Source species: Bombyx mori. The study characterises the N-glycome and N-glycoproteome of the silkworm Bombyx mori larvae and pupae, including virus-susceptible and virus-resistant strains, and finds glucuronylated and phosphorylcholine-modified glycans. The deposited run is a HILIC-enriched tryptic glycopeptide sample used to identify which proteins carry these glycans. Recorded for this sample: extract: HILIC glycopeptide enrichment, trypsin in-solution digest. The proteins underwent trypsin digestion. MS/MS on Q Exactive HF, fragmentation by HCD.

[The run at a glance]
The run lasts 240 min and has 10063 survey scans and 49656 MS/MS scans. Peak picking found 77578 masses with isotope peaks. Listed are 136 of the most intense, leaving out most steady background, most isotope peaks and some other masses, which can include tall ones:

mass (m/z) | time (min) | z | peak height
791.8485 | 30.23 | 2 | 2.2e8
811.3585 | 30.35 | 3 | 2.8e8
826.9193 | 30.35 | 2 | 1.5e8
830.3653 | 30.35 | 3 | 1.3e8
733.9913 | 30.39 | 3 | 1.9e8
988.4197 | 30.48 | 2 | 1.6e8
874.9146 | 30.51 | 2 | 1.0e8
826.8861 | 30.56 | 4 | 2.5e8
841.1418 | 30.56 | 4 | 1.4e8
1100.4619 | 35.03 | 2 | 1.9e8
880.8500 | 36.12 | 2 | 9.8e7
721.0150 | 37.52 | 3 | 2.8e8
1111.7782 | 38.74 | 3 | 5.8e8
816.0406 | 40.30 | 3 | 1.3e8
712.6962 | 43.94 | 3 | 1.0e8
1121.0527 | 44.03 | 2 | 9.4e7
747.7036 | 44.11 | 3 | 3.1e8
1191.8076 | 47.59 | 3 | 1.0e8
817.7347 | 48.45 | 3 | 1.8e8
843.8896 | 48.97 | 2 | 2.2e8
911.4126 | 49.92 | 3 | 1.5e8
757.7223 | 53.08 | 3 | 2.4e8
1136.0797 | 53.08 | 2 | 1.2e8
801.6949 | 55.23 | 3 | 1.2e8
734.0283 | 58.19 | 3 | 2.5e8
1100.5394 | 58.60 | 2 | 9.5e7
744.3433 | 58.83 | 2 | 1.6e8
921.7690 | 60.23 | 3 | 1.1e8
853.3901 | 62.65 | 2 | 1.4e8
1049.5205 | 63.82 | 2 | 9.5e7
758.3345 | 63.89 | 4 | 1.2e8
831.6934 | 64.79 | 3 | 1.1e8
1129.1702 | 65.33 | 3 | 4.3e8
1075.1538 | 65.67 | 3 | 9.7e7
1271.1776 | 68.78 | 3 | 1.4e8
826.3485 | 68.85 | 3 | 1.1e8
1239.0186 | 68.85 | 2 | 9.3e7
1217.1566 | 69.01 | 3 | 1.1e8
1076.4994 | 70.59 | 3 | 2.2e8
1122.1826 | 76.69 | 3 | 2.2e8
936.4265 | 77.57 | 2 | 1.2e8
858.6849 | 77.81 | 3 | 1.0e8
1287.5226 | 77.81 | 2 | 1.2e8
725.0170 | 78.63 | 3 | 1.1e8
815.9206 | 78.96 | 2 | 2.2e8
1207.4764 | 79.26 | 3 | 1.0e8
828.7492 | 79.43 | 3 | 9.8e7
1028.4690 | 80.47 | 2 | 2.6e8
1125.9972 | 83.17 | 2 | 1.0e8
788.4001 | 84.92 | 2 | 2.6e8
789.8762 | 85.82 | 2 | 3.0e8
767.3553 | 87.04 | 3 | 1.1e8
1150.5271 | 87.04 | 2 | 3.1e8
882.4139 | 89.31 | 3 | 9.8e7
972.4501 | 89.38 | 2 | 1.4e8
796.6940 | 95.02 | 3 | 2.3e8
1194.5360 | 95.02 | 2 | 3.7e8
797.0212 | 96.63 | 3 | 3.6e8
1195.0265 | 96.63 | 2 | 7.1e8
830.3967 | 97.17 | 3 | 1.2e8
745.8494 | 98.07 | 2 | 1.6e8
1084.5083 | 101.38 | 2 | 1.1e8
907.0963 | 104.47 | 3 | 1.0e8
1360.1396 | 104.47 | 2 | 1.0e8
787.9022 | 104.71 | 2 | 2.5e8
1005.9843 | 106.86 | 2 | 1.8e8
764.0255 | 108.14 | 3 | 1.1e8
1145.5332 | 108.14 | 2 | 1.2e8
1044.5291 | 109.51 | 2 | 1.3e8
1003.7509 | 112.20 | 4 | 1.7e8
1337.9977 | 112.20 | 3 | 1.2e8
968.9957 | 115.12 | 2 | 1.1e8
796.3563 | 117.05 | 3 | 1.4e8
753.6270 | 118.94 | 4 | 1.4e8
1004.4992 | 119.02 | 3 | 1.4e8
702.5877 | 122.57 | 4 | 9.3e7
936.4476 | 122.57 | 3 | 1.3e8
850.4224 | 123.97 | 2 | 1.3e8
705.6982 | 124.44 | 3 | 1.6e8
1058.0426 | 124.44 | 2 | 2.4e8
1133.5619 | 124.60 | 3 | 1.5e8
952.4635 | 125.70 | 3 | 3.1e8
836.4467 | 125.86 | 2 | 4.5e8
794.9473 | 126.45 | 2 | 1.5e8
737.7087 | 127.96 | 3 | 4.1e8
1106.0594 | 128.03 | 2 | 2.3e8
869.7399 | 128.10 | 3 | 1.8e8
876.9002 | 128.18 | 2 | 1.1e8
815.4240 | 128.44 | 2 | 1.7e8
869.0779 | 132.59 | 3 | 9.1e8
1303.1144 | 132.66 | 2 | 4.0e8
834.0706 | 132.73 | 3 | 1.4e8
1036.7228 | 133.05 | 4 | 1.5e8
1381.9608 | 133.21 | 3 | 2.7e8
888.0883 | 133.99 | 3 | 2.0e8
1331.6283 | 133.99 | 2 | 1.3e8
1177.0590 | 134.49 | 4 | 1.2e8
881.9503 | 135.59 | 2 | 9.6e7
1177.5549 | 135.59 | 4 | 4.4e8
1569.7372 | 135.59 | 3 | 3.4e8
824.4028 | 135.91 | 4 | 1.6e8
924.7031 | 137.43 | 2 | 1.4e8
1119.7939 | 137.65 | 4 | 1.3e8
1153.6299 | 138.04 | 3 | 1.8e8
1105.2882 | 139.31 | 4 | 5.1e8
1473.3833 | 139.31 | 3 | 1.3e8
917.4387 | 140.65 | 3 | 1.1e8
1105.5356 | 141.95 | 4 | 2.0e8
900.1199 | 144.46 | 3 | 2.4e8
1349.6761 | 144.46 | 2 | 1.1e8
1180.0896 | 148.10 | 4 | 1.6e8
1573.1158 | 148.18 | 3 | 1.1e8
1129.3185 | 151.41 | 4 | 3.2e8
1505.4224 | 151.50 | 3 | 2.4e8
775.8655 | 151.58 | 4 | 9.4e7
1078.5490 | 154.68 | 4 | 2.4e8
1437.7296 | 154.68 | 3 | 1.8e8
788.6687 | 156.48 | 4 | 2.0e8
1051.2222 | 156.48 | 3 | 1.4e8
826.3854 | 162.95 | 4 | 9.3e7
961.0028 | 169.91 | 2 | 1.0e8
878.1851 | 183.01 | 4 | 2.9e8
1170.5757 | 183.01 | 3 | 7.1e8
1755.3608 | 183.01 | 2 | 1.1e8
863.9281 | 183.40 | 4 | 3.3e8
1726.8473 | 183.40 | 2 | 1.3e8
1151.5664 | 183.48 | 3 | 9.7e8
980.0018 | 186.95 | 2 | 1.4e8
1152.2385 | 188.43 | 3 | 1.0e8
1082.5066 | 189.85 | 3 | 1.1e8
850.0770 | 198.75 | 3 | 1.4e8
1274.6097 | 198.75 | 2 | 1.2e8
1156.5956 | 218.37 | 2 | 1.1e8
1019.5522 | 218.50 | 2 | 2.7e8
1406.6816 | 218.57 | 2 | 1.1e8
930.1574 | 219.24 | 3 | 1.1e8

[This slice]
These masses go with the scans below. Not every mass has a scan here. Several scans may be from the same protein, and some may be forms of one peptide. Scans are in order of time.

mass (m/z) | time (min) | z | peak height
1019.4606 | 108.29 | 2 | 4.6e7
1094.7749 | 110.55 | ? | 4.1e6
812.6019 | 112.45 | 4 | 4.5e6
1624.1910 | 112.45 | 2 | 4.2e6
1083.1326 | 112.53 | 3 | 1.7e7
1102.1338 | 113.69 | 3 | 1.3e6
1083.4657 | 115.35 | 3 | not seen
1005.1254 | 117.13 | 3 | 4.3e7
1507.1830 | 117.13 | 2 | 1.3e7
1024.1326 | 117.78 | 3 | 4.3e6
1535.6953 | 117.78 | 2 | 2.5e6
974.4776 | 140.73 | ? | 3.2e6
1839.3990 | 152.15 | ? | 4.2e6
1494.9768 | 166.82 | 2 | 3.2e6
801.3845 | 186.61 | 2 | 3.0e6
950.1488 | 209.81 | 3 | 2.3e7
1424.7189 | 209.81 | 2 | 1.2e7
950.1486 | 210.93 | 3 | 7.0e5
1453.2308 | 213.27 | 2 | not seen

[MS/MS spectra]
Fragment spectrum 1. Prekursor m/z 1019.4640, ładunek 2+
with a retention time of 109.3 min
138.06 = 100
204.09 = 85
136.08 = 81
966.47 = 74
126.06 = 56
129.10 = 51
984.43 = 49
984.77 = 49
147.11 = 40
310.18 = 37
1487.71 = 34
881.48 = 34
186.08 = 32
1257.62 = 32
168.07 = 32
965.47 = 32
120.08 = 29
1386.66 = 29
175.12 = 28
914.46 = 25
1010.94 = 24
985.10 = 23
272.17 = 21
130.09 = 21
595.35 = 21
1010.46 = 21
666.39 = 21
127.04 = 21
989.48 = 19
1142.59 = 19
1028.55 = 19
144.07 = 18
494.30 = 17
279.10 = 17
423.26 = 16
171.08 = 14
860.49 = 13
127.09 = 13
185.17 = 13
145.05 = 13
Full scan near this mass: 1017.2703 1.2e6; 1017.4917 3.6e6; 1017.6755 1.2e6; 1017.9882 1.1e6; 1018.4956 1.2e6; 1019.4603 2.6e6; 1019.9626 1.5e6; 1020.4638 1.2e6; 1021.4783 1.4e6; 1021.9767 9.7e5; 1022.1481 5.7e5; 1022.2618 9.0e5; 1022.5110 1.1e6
Match: YDSGQTEDNFSQATALYK, very strong, 99%
From: Catalase (CAT, Q68AP5)
Interpreted peaks: {"136.08": "imm. Y", "129.10": "y(1)-H2O", "147.11": "y(1)", "310.18": "y(2)", "1487.71": "y(13)", "881.48": "y(8)", "1257.62": "y(11)", "120.08": "imm. F", "1386.66": "y(12)", "1010.94": "precursor-NH3 2+", "130.09": "y(1)-NH3", "595.35": "y(5)", "1010.46": "precursor-H2O 2+", "666.39": "y(6)", "1142.59": "y(10)", "1028.55": "y(9)", "494.30": "y(4)", "279.10": "b(2)", "423.26": "y(3)"}

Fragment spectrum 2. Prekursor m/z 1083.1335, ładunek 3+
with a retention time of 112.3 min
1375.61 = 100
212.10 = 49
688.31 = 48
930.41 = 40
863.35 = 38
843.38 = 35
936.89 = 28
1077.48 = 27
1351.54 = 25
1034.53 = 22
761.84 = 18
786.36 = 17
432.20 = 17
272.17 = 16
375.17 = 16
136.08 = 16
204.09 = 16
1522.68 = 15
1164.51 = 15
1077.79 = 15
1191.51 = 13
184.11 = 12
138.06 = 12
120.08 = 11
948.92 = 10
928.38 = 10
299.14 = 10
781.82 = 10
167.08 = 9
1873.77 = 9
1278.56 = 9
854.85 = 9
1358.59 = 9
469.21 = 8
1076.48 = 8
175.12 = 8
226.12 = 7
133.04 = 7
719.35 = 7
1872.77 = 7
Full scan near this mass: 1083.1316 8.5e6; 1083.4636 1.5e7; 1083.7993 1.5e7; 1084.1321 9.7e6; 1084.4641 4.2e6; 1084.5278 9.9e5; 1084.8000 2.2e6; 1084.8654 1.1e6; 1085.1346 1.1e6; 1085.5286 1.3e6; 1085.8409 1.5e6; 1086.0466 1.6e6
Match: DGPQAIHNQDDC[+57.0215]PNYFPNSFSGPQEC[+57.0215]PR, very strong, 99%
From: Catalase (CAT, Q68AP5)
Interpreted peaks: {"1375.61": "y(12)", "212.10": "int(PN)", "688.31": "y(12) 2+", "930.41": "y(8)", "863.35": "b(15) 2+", "843.38": "y(7)", "936.89": "b(16) 2+", "1077.48": "y(9)", "1351.54": "b(12)", "761.84": "y(13) 2+", "786.36": "y(6)", "432.20": "y(3)", "272.17": "y(2)", "375.17": "int(PNY)", "136.08": "imm. Y", "1522.68": "y(13)", "1164.51": "y(10)", "1191.51": "b(11)", "184.11": "int(PN-CO)", "120.08": "imm. F", "948.92": "y(16) 2+", "928.38": "b(16)-NH3 2+", "299.14": "int(PNS)", "781.82": "b(14) 2+", "1873.77": "b(16) isotope", "1278.56": "y(11)", "854.85": "b(15)-NH3 2+", "1358.59": "y(12)-NH3", "469.21": "b(5)", "1076.48": "b(10)", "175.12": "y(1)", "226.12": "int(PQ)", "133.04": "imm. C(cam)", "719.35": "b(7)", "1872.77": "b(16)"}

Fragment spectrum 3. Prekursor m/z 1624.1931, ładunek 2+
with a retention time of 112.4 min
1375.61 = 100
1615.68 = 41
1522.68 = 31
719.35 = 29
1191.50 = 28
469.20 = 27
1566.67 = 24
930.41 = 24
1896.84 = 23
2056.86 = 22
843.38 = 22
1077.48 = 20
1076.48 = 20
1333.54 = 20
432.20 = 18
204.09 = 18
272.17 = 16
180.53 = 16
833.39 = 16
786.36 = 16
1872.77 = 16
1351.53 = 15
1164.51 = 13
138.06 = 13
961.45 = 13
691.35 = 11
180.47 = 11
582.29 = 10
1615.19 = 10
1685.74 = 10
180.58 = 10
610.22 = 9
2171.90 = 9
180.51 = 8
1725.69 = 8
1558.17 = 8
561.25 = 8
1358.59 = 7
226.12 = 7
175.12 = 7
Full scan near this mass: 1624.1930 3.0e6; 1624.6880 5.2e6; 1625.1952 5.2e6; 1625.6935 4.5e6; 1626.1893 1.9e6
The same neutral mass as scan 2, at another charge and at about the same time. The peaks in common include that scan's y(3), y(6), y(7), y(8), y(9), y(10), y(12) and y(13).
Match: DGPQAIHNQDDC[+57.0215]PNYFPNSFSGPQEC[+57.0215]PR, very strong, 99%
From: Catalase (CAT, Q68AP5)
Interpreted peaks: {"1375.61": "y(12)", "1615.68": "precursor-NH3 2+", "1522.68": "y(13)", "719.35": "b(7)", "1191.50": "b(11)", "469.20": "b(5)", "1566.67": "y(27) 2+", "930.41": "y(8)", "1896.84": "y(16)", "2056.86": "y(17)", "843.38": "y(7)", "1077.48": "y(9)", "1076.48": "b(10)", "1333.54": "y(22) 2+", "432.20": "y(3)", "272.17": "y(2)", "833.39": "b(8)", "786.36": "y(6)", "1872.77": "b(16)", "1351.53": "b(12)", "1164.51": "y(10)", "961.45": "b(9)", "691.35": "a(7)", "582.29": "b(6)", "1615.19": "precursor-H2O 2+", "1685.74": "y(14)", "2171.90": "y(18)", "1725.69": "b(15)", "1558.17": "y(27)-NH3 2+", "561.25": "y(4)", "1358.59": "y(12)-NH3", "226.12": "int(PQ)", "175.12": "y(1)"}

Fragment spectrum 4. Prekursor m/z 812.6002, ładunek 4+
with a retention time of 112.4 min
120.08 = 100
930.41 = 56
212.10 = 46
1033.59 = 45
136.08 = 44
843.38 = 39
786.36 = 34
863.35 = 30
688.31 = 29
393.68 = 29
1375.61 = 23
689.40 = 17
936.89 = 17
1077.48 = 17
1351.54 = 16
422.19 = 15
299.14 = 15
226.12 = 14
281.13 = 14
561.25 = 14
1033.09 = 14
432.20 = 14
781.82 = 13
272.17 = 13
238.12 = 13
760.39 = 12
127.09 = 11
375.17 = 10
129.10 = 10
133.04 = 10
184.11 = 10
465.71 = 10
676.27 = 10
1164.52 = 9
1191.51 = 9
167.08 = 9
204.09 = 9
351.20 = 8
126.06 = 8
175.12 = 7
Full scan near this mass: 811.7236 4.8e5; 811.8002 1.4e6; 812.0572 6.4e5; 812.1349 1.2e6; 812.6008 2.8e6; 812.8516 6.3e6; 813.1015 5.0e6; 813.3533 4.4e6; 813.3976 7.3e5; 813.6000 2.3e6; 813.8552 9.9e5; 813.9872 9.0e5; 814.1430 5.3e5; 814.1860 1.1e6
The same neutral mass as scan 3, in a different charge state and at about the same time. Recurring here: that scan's y(3), y(4), y(6), y(7), y(8), y(9), y(10) and y(12).
Match: DGPQAIHNQDDC[+57.0215]PNYFPNSFSGPQEC[+57.0215]PR, very strong, 99%
From: Catalase (CAT, Q68AP5)
Interpreted peaks: {"120.08": "imm. F", "930.41": "y(8)", "212.10": "int(PN)", "136.08": "imm. Y", "843.38": "y(7)", "786.36": "y(6)", "863.35": "b(15) 2+", "688.31": "y(12) 2+", "393.68": "y(6) 2+", "1375.61": "y(12)", "936.89": "b(16) 2+", "1077.48": "y(9)", "1351.54": "b(12)", "422.19": "y(7) 2+", "299.14": "int(PNS)", "226.12": "int(PQ)", "281.13": "y(4) 2+", "561.25": "y(4)", "432.20": "y(3)", "781.82": "b(14) 2+", "272.17": "y(2)", "375.17": "int(PNY)", "133.04": "imm. C(cam)", "184.11": "int(PN-CO)", "465.71": "y(8) 2+", "676.27": "b(12) 2+", "1164.52": "y(10)", "1191.51": "b(11)", "175.12": "y(1)"}

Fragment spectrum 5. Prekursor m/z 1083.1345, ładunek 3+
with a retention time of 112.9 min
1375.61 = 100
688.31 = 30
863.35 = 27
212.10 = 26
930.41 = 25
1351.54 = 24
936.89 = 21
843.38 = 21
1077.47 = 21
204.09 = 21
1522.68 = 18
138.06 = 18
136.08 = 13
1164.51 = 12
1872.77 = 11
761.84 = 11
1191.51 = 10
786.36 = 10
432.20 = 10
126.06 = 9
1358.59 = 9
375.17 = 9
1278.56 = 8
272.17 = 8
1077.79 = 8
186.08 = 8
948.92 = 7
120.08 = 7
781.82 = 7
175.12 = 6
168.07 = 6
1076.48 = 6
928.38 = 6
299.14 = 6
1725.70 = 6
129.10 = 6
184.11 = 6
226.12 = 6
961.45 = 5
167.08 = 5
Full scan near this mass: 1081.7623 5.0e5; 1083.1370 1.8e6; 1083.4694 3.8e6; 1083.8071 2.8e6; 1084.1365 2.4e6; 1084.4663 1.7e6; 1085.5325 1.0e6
Same precursor as scan 2. Recurring here: that scan's y(9), y(10), y(11), y(12), y(12) 2+, y(13), y(13) 2+ and y(16) 2+.
Match: DGPQAIHNQDDC[+57.0215]PNYFPNSFSGPQEC[+57.0215]PR, very strong, 99%
From: Catalase (CAT, Q68AP5)
Interpreted peaks: {"1375.61": "y(12)", "688.31": "y(12) 2+", "863.35": "b(15) 2+", "212.10": "int(PN)", "930.41": "y(8)", "1351.54": "b(12)", "936.89": "b(16) 2+", "843.38": "y(7)", "1077.47": "y(9)", "1522.68": "y(13)", "136.08": "imm. Y", "1164.51": "y(10)", "1872.77": "b(16)", "761.84": "y(13) 2+", "1191.51": "b(11)", "786.36": "y(6)", "432.20": "y(3)", "1358.59": "y(12)-NH3", "375.17": "int(PNY)", "1278.56": "y(11)", "272.17": "y(2)", "948.92": "y(16) 2+", "120.08": "imm. F", "781.82": "b(14) 2+", "175.12": "y(1)", "1076.48": "b(10)", "928.38": "b(16)-NH3 2+", "299.14": "int(PNS)", "1725.70": "b(15)", "184.11": "int(PN-CO)", "226.12": "int(PQ)", "961.45": "b(9)"}

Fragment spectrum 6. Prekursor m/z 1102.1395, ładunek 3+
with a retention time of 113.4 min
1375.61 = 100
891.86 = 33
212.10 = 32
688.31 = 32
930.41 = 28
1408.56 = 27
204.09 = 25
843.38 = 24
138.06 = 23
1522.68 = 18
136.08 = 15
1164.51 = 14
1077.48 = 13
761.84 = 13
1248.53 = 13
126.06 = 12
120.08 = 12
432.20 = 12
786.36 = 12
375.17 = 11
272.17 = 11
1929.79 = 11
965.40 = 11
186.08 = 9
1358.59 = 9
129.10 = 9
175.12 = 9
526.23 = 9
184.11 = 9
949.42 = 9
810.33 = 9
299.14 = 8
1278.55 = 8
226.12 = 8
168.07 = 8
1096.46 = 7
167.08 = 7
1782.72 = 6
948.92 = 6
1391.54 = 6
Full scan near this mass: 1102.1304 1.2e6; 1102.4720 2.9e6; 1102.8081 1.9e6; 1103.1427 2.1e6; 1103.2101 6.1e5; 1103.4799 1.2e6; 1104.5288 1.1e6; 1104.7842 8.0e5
Match: [+57.0215]-DGPQAIHNQDDC[+57.0215]PNYFPNSFSGPQEC[+57.0215]PR, very weak, 30%; alternatively D[+57.0215]GPQAIHNQDDC[+57.0215]PNYFPNSFSGPQEC[+57.0215]PR, very weak, 10%; alternatively none of these, weak, 60%
These differ only in where the modification sits.
From: Catalase (CAT, Q68AP5), if the peptide is right
Interpreted peaks (top candidate): {"1375.61": "y(12)", "891.86": "b(15) 2+", "212.10": "int(PN)", "688.31": "y(12) 2+", "930.41": "y(8)", "1408.56": "b(12)", "843.38": "y(7)", "1522.68": "y(13)", "136.08": "imm. Y", "1164.51": "y(10)", "1077.48": "y(9)", "761.84": "y(13) 2+", "1248.53": "b(11)", "120.08": "imm. F", "432.20": "y(3)", "786.36": "y(6)", "375.17": "int(PNY)", "272.17": "y(2)", "1929.79": "b(16)", "965.40": "b(16) 2+", "1358.59": "y(12)-NH3", "175.12": "y(1)", "526.23": "b(5)", "184.11": "int(PN-CO)", "949.42": "y(16) 2+ isotope", "810.33": "b(14) 2+", "299.14": "a(3)", "1278.55": "y(11)", "226.12": "int(PQ)", "1096.46": "precursor-NH3 3+", "1782.72": "b(15)", "948.92": "y(16) 2+", "1391.54": "b(12)-NH3"}

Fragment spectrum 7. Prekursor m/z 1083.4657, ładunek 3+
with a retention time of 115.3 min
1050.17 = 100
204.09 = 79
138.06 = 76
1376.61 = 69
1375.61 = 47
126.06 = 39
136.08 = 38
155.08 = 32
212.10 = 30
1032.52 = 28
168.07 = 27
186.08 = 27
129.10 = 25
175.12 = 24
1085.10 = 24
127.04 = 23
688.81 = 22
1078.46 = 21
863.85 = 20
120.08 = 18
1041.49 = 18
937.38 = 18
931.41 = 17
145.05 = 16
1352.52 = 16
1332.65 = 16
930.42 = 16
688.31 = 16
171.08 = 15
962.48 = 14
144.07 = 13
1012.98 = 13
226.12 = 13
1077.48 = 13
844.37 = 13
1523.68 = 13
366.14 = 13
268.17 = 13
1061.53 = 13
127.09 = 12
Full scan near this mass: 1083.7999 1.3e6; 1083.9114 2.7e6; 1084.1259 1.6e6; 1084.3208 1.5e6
Match: DGPQAIHN[+0.9840]QDDC[+57.0215]PNYFPNSFSGPQEC[+57.0215]PR, very weak, 30%; alternatively DGPQAIHNQ[+0.9840]DDC[+57.0215]PNYFPNSFSGPQEC[+57.0215]PR, very weak, 10%; alternatively DGPQ[+0.9840]AIHNQDDC[+57.0215]PNYFPNSFSGPQEC[+57.0215]PR, very weak, 10%; alternatively none of these, weak, 50%
These differ only in where the modification sits.
From: Catalase (CAT, Q68AP5), if the peptide is right
Interpreted peaks (top candidate): {"1376.61": "y(12) isotope", "1375.61": "y(12)", "136.08": "imm. Y", "175.12": "y(1)", "688.81": "y(12) 2+ isotope", "863.85": "b(15) 2+", "120.08": "imm. F", "937.38": "b(16) 2+", "1352.52": "b(12)", "930.42": "y(8)", "688.31": "y(12) 2+", "1077.48": "b(10)"}

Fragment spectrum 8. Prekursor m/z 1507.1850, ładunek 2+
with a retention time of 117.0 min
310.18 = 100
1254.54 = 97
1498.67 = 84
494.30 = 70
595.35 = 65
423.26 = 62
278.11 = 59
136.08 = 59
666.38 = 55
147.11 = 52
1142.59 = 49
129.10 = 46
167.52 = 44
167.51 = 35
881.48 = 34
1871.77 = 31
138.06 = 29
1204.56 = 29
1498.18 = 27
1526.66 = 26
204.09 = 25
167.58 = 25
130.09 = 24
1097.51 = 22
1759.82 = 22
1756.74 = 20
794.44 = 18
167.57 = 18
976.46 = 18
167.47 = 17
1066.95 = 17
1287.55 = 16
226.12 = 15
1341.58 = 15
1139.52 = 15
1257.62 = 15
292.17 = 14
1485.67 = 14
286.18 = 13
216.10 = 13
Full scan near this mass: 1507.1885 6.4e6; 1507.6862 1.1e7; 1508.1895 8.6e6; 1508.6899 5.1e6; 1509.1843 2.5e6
Relative to scan 1, the neutral mass is about 975.44 Da heavier. Shared peaks include scan 1's y(2), y(3), y(4), y(5), y(6), y(8), y(10) and y(11). Shifted by that mass: scan 1's b(2) to 1254.54 (b(11) here).
Match: YNVGGDVDRYDSGQTEDNFSQATALYK, very strong, 99%
From: Catalase (CAT, Q68AP5)
Interpreted peaks: {"310.18": "y(2)", "1254.54": "b(11)", "1498.67": "precursor-NH3 2+", "494.30": "y(4)", "595.35": "y(5)", "423.26": "y(3)", "278.11": "b(2)", "136.08": "imm. Y", "666.38": "y(6)", "147.11": "y(1)", "1142.59": "y(10)", "129.10": "y(1)-H2O", "881.48": "y(8)", "1871.77": "b(17)", "1204.56": "y(21) 2+", "1498.18": "precursor-H2O 2+", "1526.66": "b(14)", "130.09": "y(1)-NH3", "1097.51": "y(19) 2+", "1759.82": "y(16)", "1756.74": "b(16)", "794.44": "y(7)", "976.46": "b(9)", "1066.95": "b(19) 2+", "1287.55": "b(24)-NH3 2+", "1341.58": "b(12)", "1139.52": "b(10)", "1257.62": "y(11)", "292.17": "y(2)-H2O", "286.18": "int(TAL)", "216.10": "int(SQ)"}

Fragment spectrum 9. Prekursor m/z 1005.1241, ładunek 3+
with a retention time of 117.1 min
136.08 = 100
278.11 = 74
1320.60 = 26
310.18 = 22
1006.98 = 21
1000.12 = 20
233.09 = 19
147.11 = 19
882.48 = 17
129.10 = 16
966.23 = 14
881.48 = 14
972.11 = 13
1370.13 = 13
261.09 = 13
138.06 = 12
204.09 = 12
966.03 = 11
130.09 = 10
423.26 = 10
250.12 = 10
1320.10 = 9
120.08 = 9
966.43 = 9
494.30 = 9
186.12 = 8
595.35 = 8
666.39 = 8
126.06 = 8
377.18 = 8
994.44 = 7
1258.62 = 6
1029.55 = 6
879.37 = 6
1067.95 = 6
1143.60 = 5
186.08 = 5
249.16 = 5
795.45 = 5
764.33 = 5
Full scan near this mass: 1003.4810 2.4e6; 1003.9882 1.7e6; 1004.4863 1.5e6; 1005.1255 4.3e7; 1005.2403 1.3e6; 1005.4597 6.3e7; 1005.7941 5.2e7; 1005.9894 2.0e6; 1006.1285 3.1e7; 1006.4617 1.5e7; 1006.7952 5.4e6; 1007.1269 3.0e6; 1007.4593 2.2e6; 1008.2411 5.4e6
The same neutral mass as scan 8, in a different charge state and at about the same time. The peaks in common include scan 8's b(2), y(1), y(2), y(3), y(4), y(5), y(6) and y(8).
Match: YNVGGDVDRYDSGQTEDNFSQATALYK, strong, 90%
From: Catalase (CAT, Q68AP5)
Interpreted peaks: {"136.08": "imm. Y", "278.11": "b(2)", "310.18": "y(2)", "147.11": "y(1)", "129.10": "y(1)-H2O", "881.48": "y(8)", "261.09": "b(2)-NH3", "130.09": "y(1)-NH3", "423.26": "y(3)", "250.12": "a(2)", "120.08": "imm. F", "494.30": "y(4)", "595.35": "y(5)", "666.39": "y(6)", "377.18": "b(3)"}

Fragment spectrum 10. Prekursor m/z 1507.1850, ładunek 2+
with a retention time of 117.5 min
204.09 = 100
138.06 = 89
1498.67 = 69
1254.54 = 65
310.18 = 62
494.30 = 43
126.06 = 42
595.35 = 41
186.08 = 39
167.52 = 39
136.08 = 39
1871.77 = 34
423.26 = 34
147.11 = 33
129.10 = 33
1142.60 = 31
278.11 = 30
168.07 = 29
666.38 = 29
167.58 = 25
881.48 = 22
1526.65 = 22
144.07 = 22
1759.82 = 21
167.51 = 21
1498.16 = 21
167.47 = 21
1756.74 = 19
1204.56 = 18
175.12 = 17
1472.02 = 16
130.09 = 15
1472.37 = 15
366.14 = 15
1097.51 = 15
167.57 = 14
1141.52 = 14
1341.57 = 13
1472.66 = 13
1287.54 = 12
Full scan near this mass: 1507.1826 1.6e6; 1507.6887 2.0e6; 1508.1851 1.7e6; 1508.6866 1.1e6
Same precursor as scan 8. Recurring here: scan 8's y(4), y(5), y(6), y(8), y(10), y(16), y(19) 2+ and y(21) 2+.
Match: YNVGGDVDRYDSGQTEDNFSQATALYK, very strong, 99%
From: Catalase (CAT, Q68AP5)
Interpreted peaks: {"1498.67": "precursor-NH3 2+", "1254.54": "b(11)", "310.18": "y(2)", "494.30": "y(4)", "595.35": "y(5)", "136.08": "imm. Y", "1871.77": "b(17)", "423.26": "y(3)", "147.11": "y(1)", "129.10": "y(1)-H2O", "1142.60": "y(10)", "278.11": "b(2)", "666.38": "y(6)", "881.48": "y(8)", "1526.65": "b(14)", "1759.82": "y(16)", "1756.74": "b(16)", "1204.56": "y(21) 2+", "130.09": "y(1)-NH3", "1097.51": "y(19) 2+", "1341.57": "b(12)", "1287.54": "b(24)-NH3 2+"}

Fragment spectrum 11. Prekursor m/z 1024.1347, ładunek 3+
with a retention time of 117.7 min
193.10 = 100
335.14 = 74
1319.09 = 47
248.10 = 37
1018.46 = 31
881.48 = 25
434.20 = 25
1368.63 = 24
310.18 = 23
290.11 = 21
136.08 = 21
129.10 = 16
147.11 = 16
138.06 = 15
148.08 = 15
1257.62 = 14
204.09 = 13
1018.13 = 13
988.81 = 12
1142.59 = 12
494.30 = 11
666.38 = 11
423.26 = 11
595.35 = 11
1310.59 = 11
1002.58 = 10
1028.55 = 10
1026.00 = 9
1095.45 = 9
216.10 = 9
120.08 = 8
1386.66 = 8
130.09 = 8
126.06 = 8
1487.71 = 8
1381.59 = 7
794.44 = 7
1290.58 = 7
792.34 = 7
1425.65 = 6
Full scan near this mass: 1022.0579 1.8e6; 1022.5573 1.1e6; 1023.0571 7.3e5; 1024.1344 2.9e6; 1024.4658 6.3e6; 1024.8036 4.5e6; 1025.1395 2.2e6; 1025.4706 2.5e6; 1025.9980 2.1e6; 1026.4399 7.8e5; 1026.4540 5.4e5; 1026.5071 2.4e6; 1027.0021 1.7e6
Relative to scan 8, the neutral mass is about 57.03 Da heavier. Recurring here: that scan's y(3), y(4), y(5), y(6), y(7), y(8), y(10) and y(11). Moved by the same mass, divided by the ion's charge: that scan's b(2) to 335.14, b(19) 2+ to 1095.45.
Match: [+57.0215]-YNVGGDVDRYDSGQTEDNFSQATALYK, strong, 90%
From: Catalase (CAT, Q68AP5)
Interpreted peaks: {"193.10": "a(1)", "335.14": "b(2)", "1319.09": "y(24) 2+", "1018.46": "precursor-NH3 3+", "881.48": "y(8)", "434.20": "b(3)", "1368.63": "y(25) 2+", "310.18": "y(2)", "136.08": "imm. Y", "129.10": "y(1)-H2O", "147.11": "y(1)", "1257.62": "y(11)", "1018.13": "precursor-H2O 3+", "1142.59": "y(10)", "494.30": "y(4)", "666.38": "y(6)", "423.26": "y(3)", "595.35": "y(5)", "1310.59": "y(24)-NH3 2+", "1028.55": "y(9)", "1095.45": "b(19) 2+", "216.10": "int(SQ)", "120.08": "imm. F", "1386.66": "y(12)", "130.09": "y(1)-NH3", "1487.71": "y(13)", "794.44": "y(7)", "1290.58": "y(23) 2+", "792.34": "b(14) 2+", "1425.65": "y(26) 2+"}

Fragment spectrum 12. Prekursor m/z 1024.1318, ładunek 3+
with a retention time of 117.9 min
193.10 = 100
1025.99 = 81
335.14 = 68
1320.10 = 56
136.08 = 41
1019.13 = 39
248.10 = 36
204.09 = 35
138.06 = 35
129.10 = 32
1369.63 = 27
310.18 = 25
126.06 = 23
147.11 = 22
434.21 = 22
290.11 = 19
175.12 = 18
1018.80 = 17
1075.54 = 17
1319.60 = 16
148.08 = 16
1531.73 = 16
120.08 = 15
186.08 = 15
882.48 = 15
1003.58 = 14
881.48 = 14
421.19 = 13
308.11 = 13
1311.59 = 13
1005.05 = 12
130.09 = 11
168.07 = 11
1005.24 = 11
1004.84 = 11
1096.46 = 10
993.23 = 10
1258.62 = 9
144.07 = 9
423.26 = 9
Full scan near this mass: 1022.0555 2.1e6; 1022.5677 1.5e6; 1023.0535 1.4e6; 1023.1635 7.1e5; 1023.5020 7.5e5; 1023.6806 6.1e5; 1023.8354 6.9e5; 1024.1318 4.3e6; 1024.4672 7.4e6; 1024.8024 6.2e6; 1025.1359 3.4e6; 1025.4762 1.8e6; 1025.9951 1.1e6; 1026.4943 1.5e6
Match: [+57.0215]-YNVGGDVDRYDSGQTEDNFSQATALYK, very weak, 35%; alternatively none of these, moderate, 65%
From: Catalase (CAT, Q68AP5), if the peptide is right
Interpreted peaks: {"193.10": "a(1)", "335.14": "b(2)", "136.08": "imm. Y", "129.10": "y(1)-H2O", "1369.63": "y(12)-NH3", "310.18": "y(2)", "147.11": "y(1)", "434.21": "b(3)", "120.08": "imm. F", "882.48": "y(8) isotope", "881.48": "y(8)", "130.09": "y(1)-NH3", "423.26": "y(3)"}

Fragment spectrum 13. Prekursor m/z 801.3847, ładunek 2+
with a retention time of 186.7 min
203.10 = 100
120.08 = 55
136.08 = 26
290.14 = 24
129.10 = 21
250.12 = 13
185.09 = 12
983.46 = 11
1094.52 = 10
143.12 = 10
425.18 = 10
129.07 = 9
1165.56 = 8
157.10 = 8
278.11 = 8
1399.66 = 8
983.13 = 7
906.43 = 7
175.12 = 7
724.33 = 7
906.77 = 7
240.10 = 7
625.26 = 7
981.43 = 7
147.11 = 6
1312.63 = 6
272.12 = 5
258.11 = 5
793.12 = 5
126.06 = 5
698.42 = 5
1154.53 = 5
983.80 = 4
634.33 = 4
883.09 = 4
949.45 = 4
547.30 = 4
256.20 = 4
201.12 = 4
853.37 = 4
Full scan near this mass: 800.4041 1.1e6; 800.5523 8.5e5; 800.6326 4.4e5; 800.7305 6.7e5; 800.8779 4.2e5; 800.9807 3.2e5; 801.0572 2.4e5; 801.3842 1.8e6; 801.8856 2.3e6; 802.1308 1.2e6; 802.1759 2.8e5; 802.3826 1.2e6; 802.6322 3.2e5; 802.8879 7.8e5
Match: NYFAEVEQIAFSPS, very strong, 99%
From: Catalase (CAT, Q68AP5)
Interpreted peaks: {"203.10": "y(2)", "120.08": "imm. F", "136.08": "imm. Y", "290.14": "y(3)", "250.12": "a(2)", "185.09": "y(2)-H2O", "1094.52": "b(9)", "425.18": "b(3)", "1165.56": "b(10)", "278.11": "b(2)", "1399.66": "b(12)", "724.33": "b(6)", "240.10": "int(EQ-H2O)", "625.26": "b(5)", "981.43": "b(8)", "1312.63": "b(11)", "272.12": "y(3)-H2O", "258.11": "int(EQ)", "853.37": "b(7)"}

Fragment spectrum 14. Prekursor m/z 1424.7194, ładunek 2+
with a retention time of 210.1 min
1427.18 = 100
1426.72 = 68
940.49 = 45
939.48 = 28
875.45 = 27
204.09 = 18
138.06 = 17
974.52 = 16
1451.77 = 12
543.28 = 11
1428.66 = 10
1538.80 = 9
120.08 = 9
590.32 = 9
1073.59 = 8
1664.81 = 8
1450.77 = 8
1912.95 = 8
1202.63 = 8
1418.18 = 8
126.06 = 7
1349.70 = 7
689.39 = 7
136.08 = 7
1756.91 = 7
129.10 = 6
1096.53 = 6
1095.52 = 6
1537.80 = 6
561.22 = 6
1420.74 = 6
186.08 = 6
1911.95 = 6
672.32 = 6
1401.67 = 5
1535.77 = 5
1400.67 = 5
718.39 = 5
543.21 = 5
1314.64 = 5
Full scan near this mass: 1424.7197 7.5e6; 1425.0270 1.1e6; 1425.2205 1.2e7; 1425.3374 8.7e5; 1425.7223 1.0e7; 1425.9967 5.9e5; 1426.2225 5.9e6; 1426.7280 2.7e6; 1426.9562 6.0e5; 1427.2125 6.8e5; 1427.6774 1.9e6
Match: NYFAEVEQIAFSPSNLVPGIEPSPDK, weak, 60%; alternatively none of these, weak, 40%
From: Catalase (CAT, Q68AP5), if the peptide is right
Interpreted peaks: {"939.48": "y(9)", "543.28": "y(5)", "120.08": "imm. F", "136.08": "imm. Y", "129.10": "y(1)-H2O", "672.32": "y(6)"}

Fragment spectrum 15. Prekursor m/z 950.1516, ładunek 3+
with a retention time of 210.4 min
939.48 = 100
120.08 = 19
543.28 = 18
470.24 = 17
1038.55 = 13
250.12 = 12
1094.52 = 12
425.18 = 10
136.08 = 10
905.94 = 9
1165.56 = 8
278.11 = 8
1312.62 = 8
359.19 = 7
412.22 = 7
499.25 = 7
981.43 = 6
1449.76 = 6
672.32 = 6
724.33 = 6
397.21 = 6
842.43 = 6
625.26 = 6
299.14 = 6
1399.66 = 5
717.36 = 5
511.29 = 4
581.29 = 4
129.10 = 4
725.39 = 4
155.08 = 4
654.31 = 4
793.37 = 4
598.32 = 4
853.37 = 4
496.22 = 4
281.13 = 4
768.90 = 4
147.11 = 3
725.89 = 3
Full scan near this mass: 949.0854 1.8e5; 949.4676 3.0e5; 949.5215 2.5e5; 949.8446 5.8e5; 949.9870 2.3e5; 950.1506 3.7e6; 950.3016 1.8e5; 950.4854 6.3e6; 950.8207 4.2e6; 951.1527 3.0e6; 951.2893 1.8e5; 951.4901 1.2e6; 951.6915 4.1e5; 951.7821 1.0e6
Compared with scan 13, this peptide measures about 1246.68 Da heavier. Recurring here: that scan's b(5), b(6), b(7), b(8), b(9), b(10), b(11) and b(12). Moved by the same mass: that scan's y(2) to 1449.76 (y(14) here).
Match: NYFAEVEQIAFSPSNLVPGIEPSPDK, very strong, 99%
From: Catalase (CAT, Q68AP5)
Interpreted peaks: {"939.48": "y(9)", "120.08": "imm. F", "543.28": "y(5)", "470.24": "y(9) 2+", "1038.55": "y(10)", "250.12": "a(2)", "1094.52": "b(9)", "425.18": "b(3)", "136.08": "imm. Y", "1165.56": "b(10)", "278.11": "b(2)", "1312.62": "b(11)", "359.19": "y(3)", "412.22": "int(PSNL)", "981.43": "b(8)", "1449.76": "y(14)", "672.32": "y(6)", "724.33": "b(6)", "397.21": "int(PGIE)", "842.43": "y(8)", "625.26": "b(5)", "299.14": "int(PSN)", "1399.66": "b(12)", "511.29": "int(PSNLV)", "581.29": "int(PGIEPS)", "129.10": "y(1)-H2O", "155.08": "int(PG)", "654.31": "y(6)-H2O", "853.37": "b(7)", "496.22": "b(4)", "281.13": "int(PSN-H2O)", "768.90": "y(15) 2+", "147.11": "y(1)"}

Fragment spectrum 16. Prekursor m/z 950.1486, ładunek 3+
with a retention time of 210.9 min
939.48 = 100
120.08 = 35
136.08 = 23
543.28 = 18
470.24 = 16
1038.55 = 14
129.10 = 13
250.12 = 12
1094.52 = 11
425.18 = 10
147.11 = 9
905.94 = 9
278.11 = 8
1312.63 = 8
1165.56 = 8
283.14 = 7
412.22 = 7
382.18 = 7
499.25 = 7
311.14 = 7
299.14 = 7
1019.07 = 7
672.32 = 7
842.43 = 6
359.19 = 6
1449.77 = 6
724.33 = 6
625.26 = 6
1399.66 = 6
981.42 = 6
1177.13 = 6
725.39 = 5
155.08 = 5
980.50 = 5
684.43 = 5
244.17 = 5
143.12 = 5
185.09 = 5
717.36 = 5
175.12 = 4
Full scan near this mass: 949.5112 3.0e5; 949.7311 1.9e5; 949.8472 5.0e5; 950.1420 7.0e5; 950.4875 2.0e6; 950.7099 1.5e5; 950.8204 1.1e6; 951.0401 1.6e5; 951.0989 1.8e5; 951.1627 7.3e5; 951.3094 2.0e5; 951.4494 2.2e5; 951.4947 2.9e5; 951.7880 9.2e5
Same precursor as scan 15. The peaks in common include scan 15's y(3), y(5), y(6), y(8), y(9), y(9) 2+, y(10) and y(14).
Match: NYFAEVEQIAFSPSNLVPGIEPSPDK, very strong, 99%
From: Catalase (CAT, Q68AP5)
Interpreted peaks: {"939.48": "y(9)", "120.08": "imm. F", "136.08": "imm. Y", "543.28": "y(5)", "470.24": "y(9) 2+", "1038.55": "y(10)", "129.10": "y(1)-H2O", "250.12": "a(2)", "1094.52": "b(9)", "425.18": "b(3)", "147.11": "y(1)", "278.11": "b(2)", "1312.63": "b(11)", "1165.56": "b(10)", "283.14": "int(YF-CO)", "412.22": "int(PSNL)", "382.18": "int(YFA)", "311.14": "int(YF)", "299.14": "int(PSN)", "672.32": "y(6)", "842.43": "y(8)", "359.19": "y(3)", "1449.77": "y(14)", "724.33": "b(6)", "625.26": "b(5)", "1399.66": "b(12)", "725.39": "y(14) 2+", "155.08": "int(PG)", "185.09": "int(SP)"}

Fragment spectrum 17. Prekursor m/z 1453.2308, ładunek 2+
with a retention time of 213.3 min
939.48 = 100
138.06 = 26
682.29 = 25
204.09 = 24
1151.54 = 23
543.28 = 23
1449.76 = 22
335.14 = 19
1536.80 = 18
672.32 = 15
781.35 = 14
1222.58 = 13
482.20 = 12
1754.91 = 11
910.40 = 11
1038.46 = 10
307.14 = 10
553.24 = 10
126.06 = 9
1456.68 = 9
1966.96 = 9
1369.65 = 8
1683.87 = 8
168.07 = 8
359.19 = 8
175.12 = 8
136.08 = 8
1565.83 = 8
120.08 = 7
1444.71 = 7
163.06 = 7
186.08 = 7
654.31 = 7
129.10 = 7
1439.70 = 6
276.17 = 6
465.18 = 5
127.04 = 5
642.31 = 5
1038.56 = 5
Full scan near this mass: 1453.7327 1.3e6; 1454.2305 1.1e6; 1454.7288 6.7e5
Against scan 15, this peptide measures about 57.01 Da heavier. The peaks in common include scan 15's y(3), y(5), y(6), y(9), y(10) and y(14). Moved by the same mass: scan 15's b(2) to 335.14, b(3) to 482.20, b(4) to 553.24, b(5) to 682.29, b(6) to 781.35.
Match: [+57.0215]-NYFAEVEQIAFSPSNLVPGIEPSPDK, moderate, 75%; alternatively none of these, very weak, 25%
From: Catalase (CAT, Q68AP5), if the peptide is right
Interpreted peaks: {"939.48": "y(9)", "682.29": "b(5)", "1151.54": "b(9)", "543.28": "y(5)", "1449.76": "y(14)", "335.14": "b(2)", "1536.80": "y(15)", "672.32": "y(6)", "781.35": "b(6)", "1222.58": "b(10)", "482.20": "b(3)", "1754.91": "y(17)", "910.40": "b(7)", "1038.46": "b(8)", "307.14": "a(2)", "553.24": "b(4)", "1456.68": "b(12)", "1966.96": "b(17)", "1369.65": "b(11)", "1683.87": "y(16)", "359.19": "y(3)", "136.08": "imm. Y", "120.08": "imm. F", "1444.71": "precursor-NH3 2+", "654.31": "y(6)-H2O", "129.10": "y(1)-H2O", "465.18": "b(3)-NH3", "1038.56": "y(10)"}

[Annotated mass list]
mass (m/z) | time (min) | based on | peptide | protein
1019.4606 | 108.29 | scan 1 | YDSGQTEDNFSQATALYK | CAT
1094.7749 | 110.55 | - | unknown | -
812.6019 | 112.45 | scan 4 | DGPQAIHNQDDC[+57.0215]PNYFPNSFSGPQEC[+57.0215]PR | CAT
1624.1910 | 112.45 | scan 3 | DGPQAIHNQDDC[+57.0215]PNYFPNSFSGPQEC[+57.0215]PR | CAT
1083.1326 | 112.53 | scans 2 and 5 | DGPQAIHNQDDC[+57.0215]PNYFPNSFSGPQEC[+57.0215]PR | CAT
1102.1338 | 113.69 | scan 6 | [+57.0215]-DGPQAIHNQDDC[+57.0215]PNYFPNSFSGPQEC[+57.0215]PR (only a guess) | CAT, if the peptide is right
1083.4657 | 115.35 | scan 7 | DGPQAIHN[+0.9840]QDDC[+57.0215]PNYFPNSFSGPQEC[+57.0215]PR (only a guess) | CAT, if the peptide is right
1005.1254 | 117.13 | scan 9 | YNVGGDVDRYDSGQTEDNFSQATALYK | CAT
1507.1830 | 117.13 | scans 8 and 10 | YNVGGDVDRYDSGQTEDNFSQATALYK | CAT
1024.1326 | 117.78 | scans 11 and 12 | [+57.0215]-YNVGGDVDRYDSGQTEDNFSQATALYK | CAT
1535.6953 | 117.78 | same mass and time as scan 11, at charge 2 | [+57.0215]-YNVGGDVDRYDSGQTEDNFSQATALYK | CAT
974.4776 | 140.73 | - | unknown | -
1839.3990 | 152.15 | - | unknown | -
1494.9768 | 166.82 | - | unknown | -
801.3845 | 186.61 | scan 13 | NYFAEVEQIAFSPS | CAT
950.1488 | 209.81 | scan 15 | NYFAEVEQIAFSPSNLVPGIEPSPDK | CAT
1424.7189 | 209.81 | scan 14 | NYFAEVEQIAFSPSNLVPGIEPSPDK (uncertain) | CAT, if the peptide is right
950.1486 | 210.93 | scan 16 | NYFAEVEQIAFSPSNLVPGIEPSPDK | CAT
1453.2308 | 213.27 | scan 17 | [+57.0215]-NYFAEVEQIAFSPSNLVPGIEPSPDK (uncertain) | CAT, if the peptide is right

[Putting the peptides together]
- Scans 1, 2, 3, 4, 5, 8, 9, 10, 11, 13, 15 and 16: 5 peptides of Catalase (CAT, Q68AP5). These scans cover residues 322-347, 387-414 and 422-448 of its 507 residues. Scans 6, 7, 12, 14 and 17 may belong here too.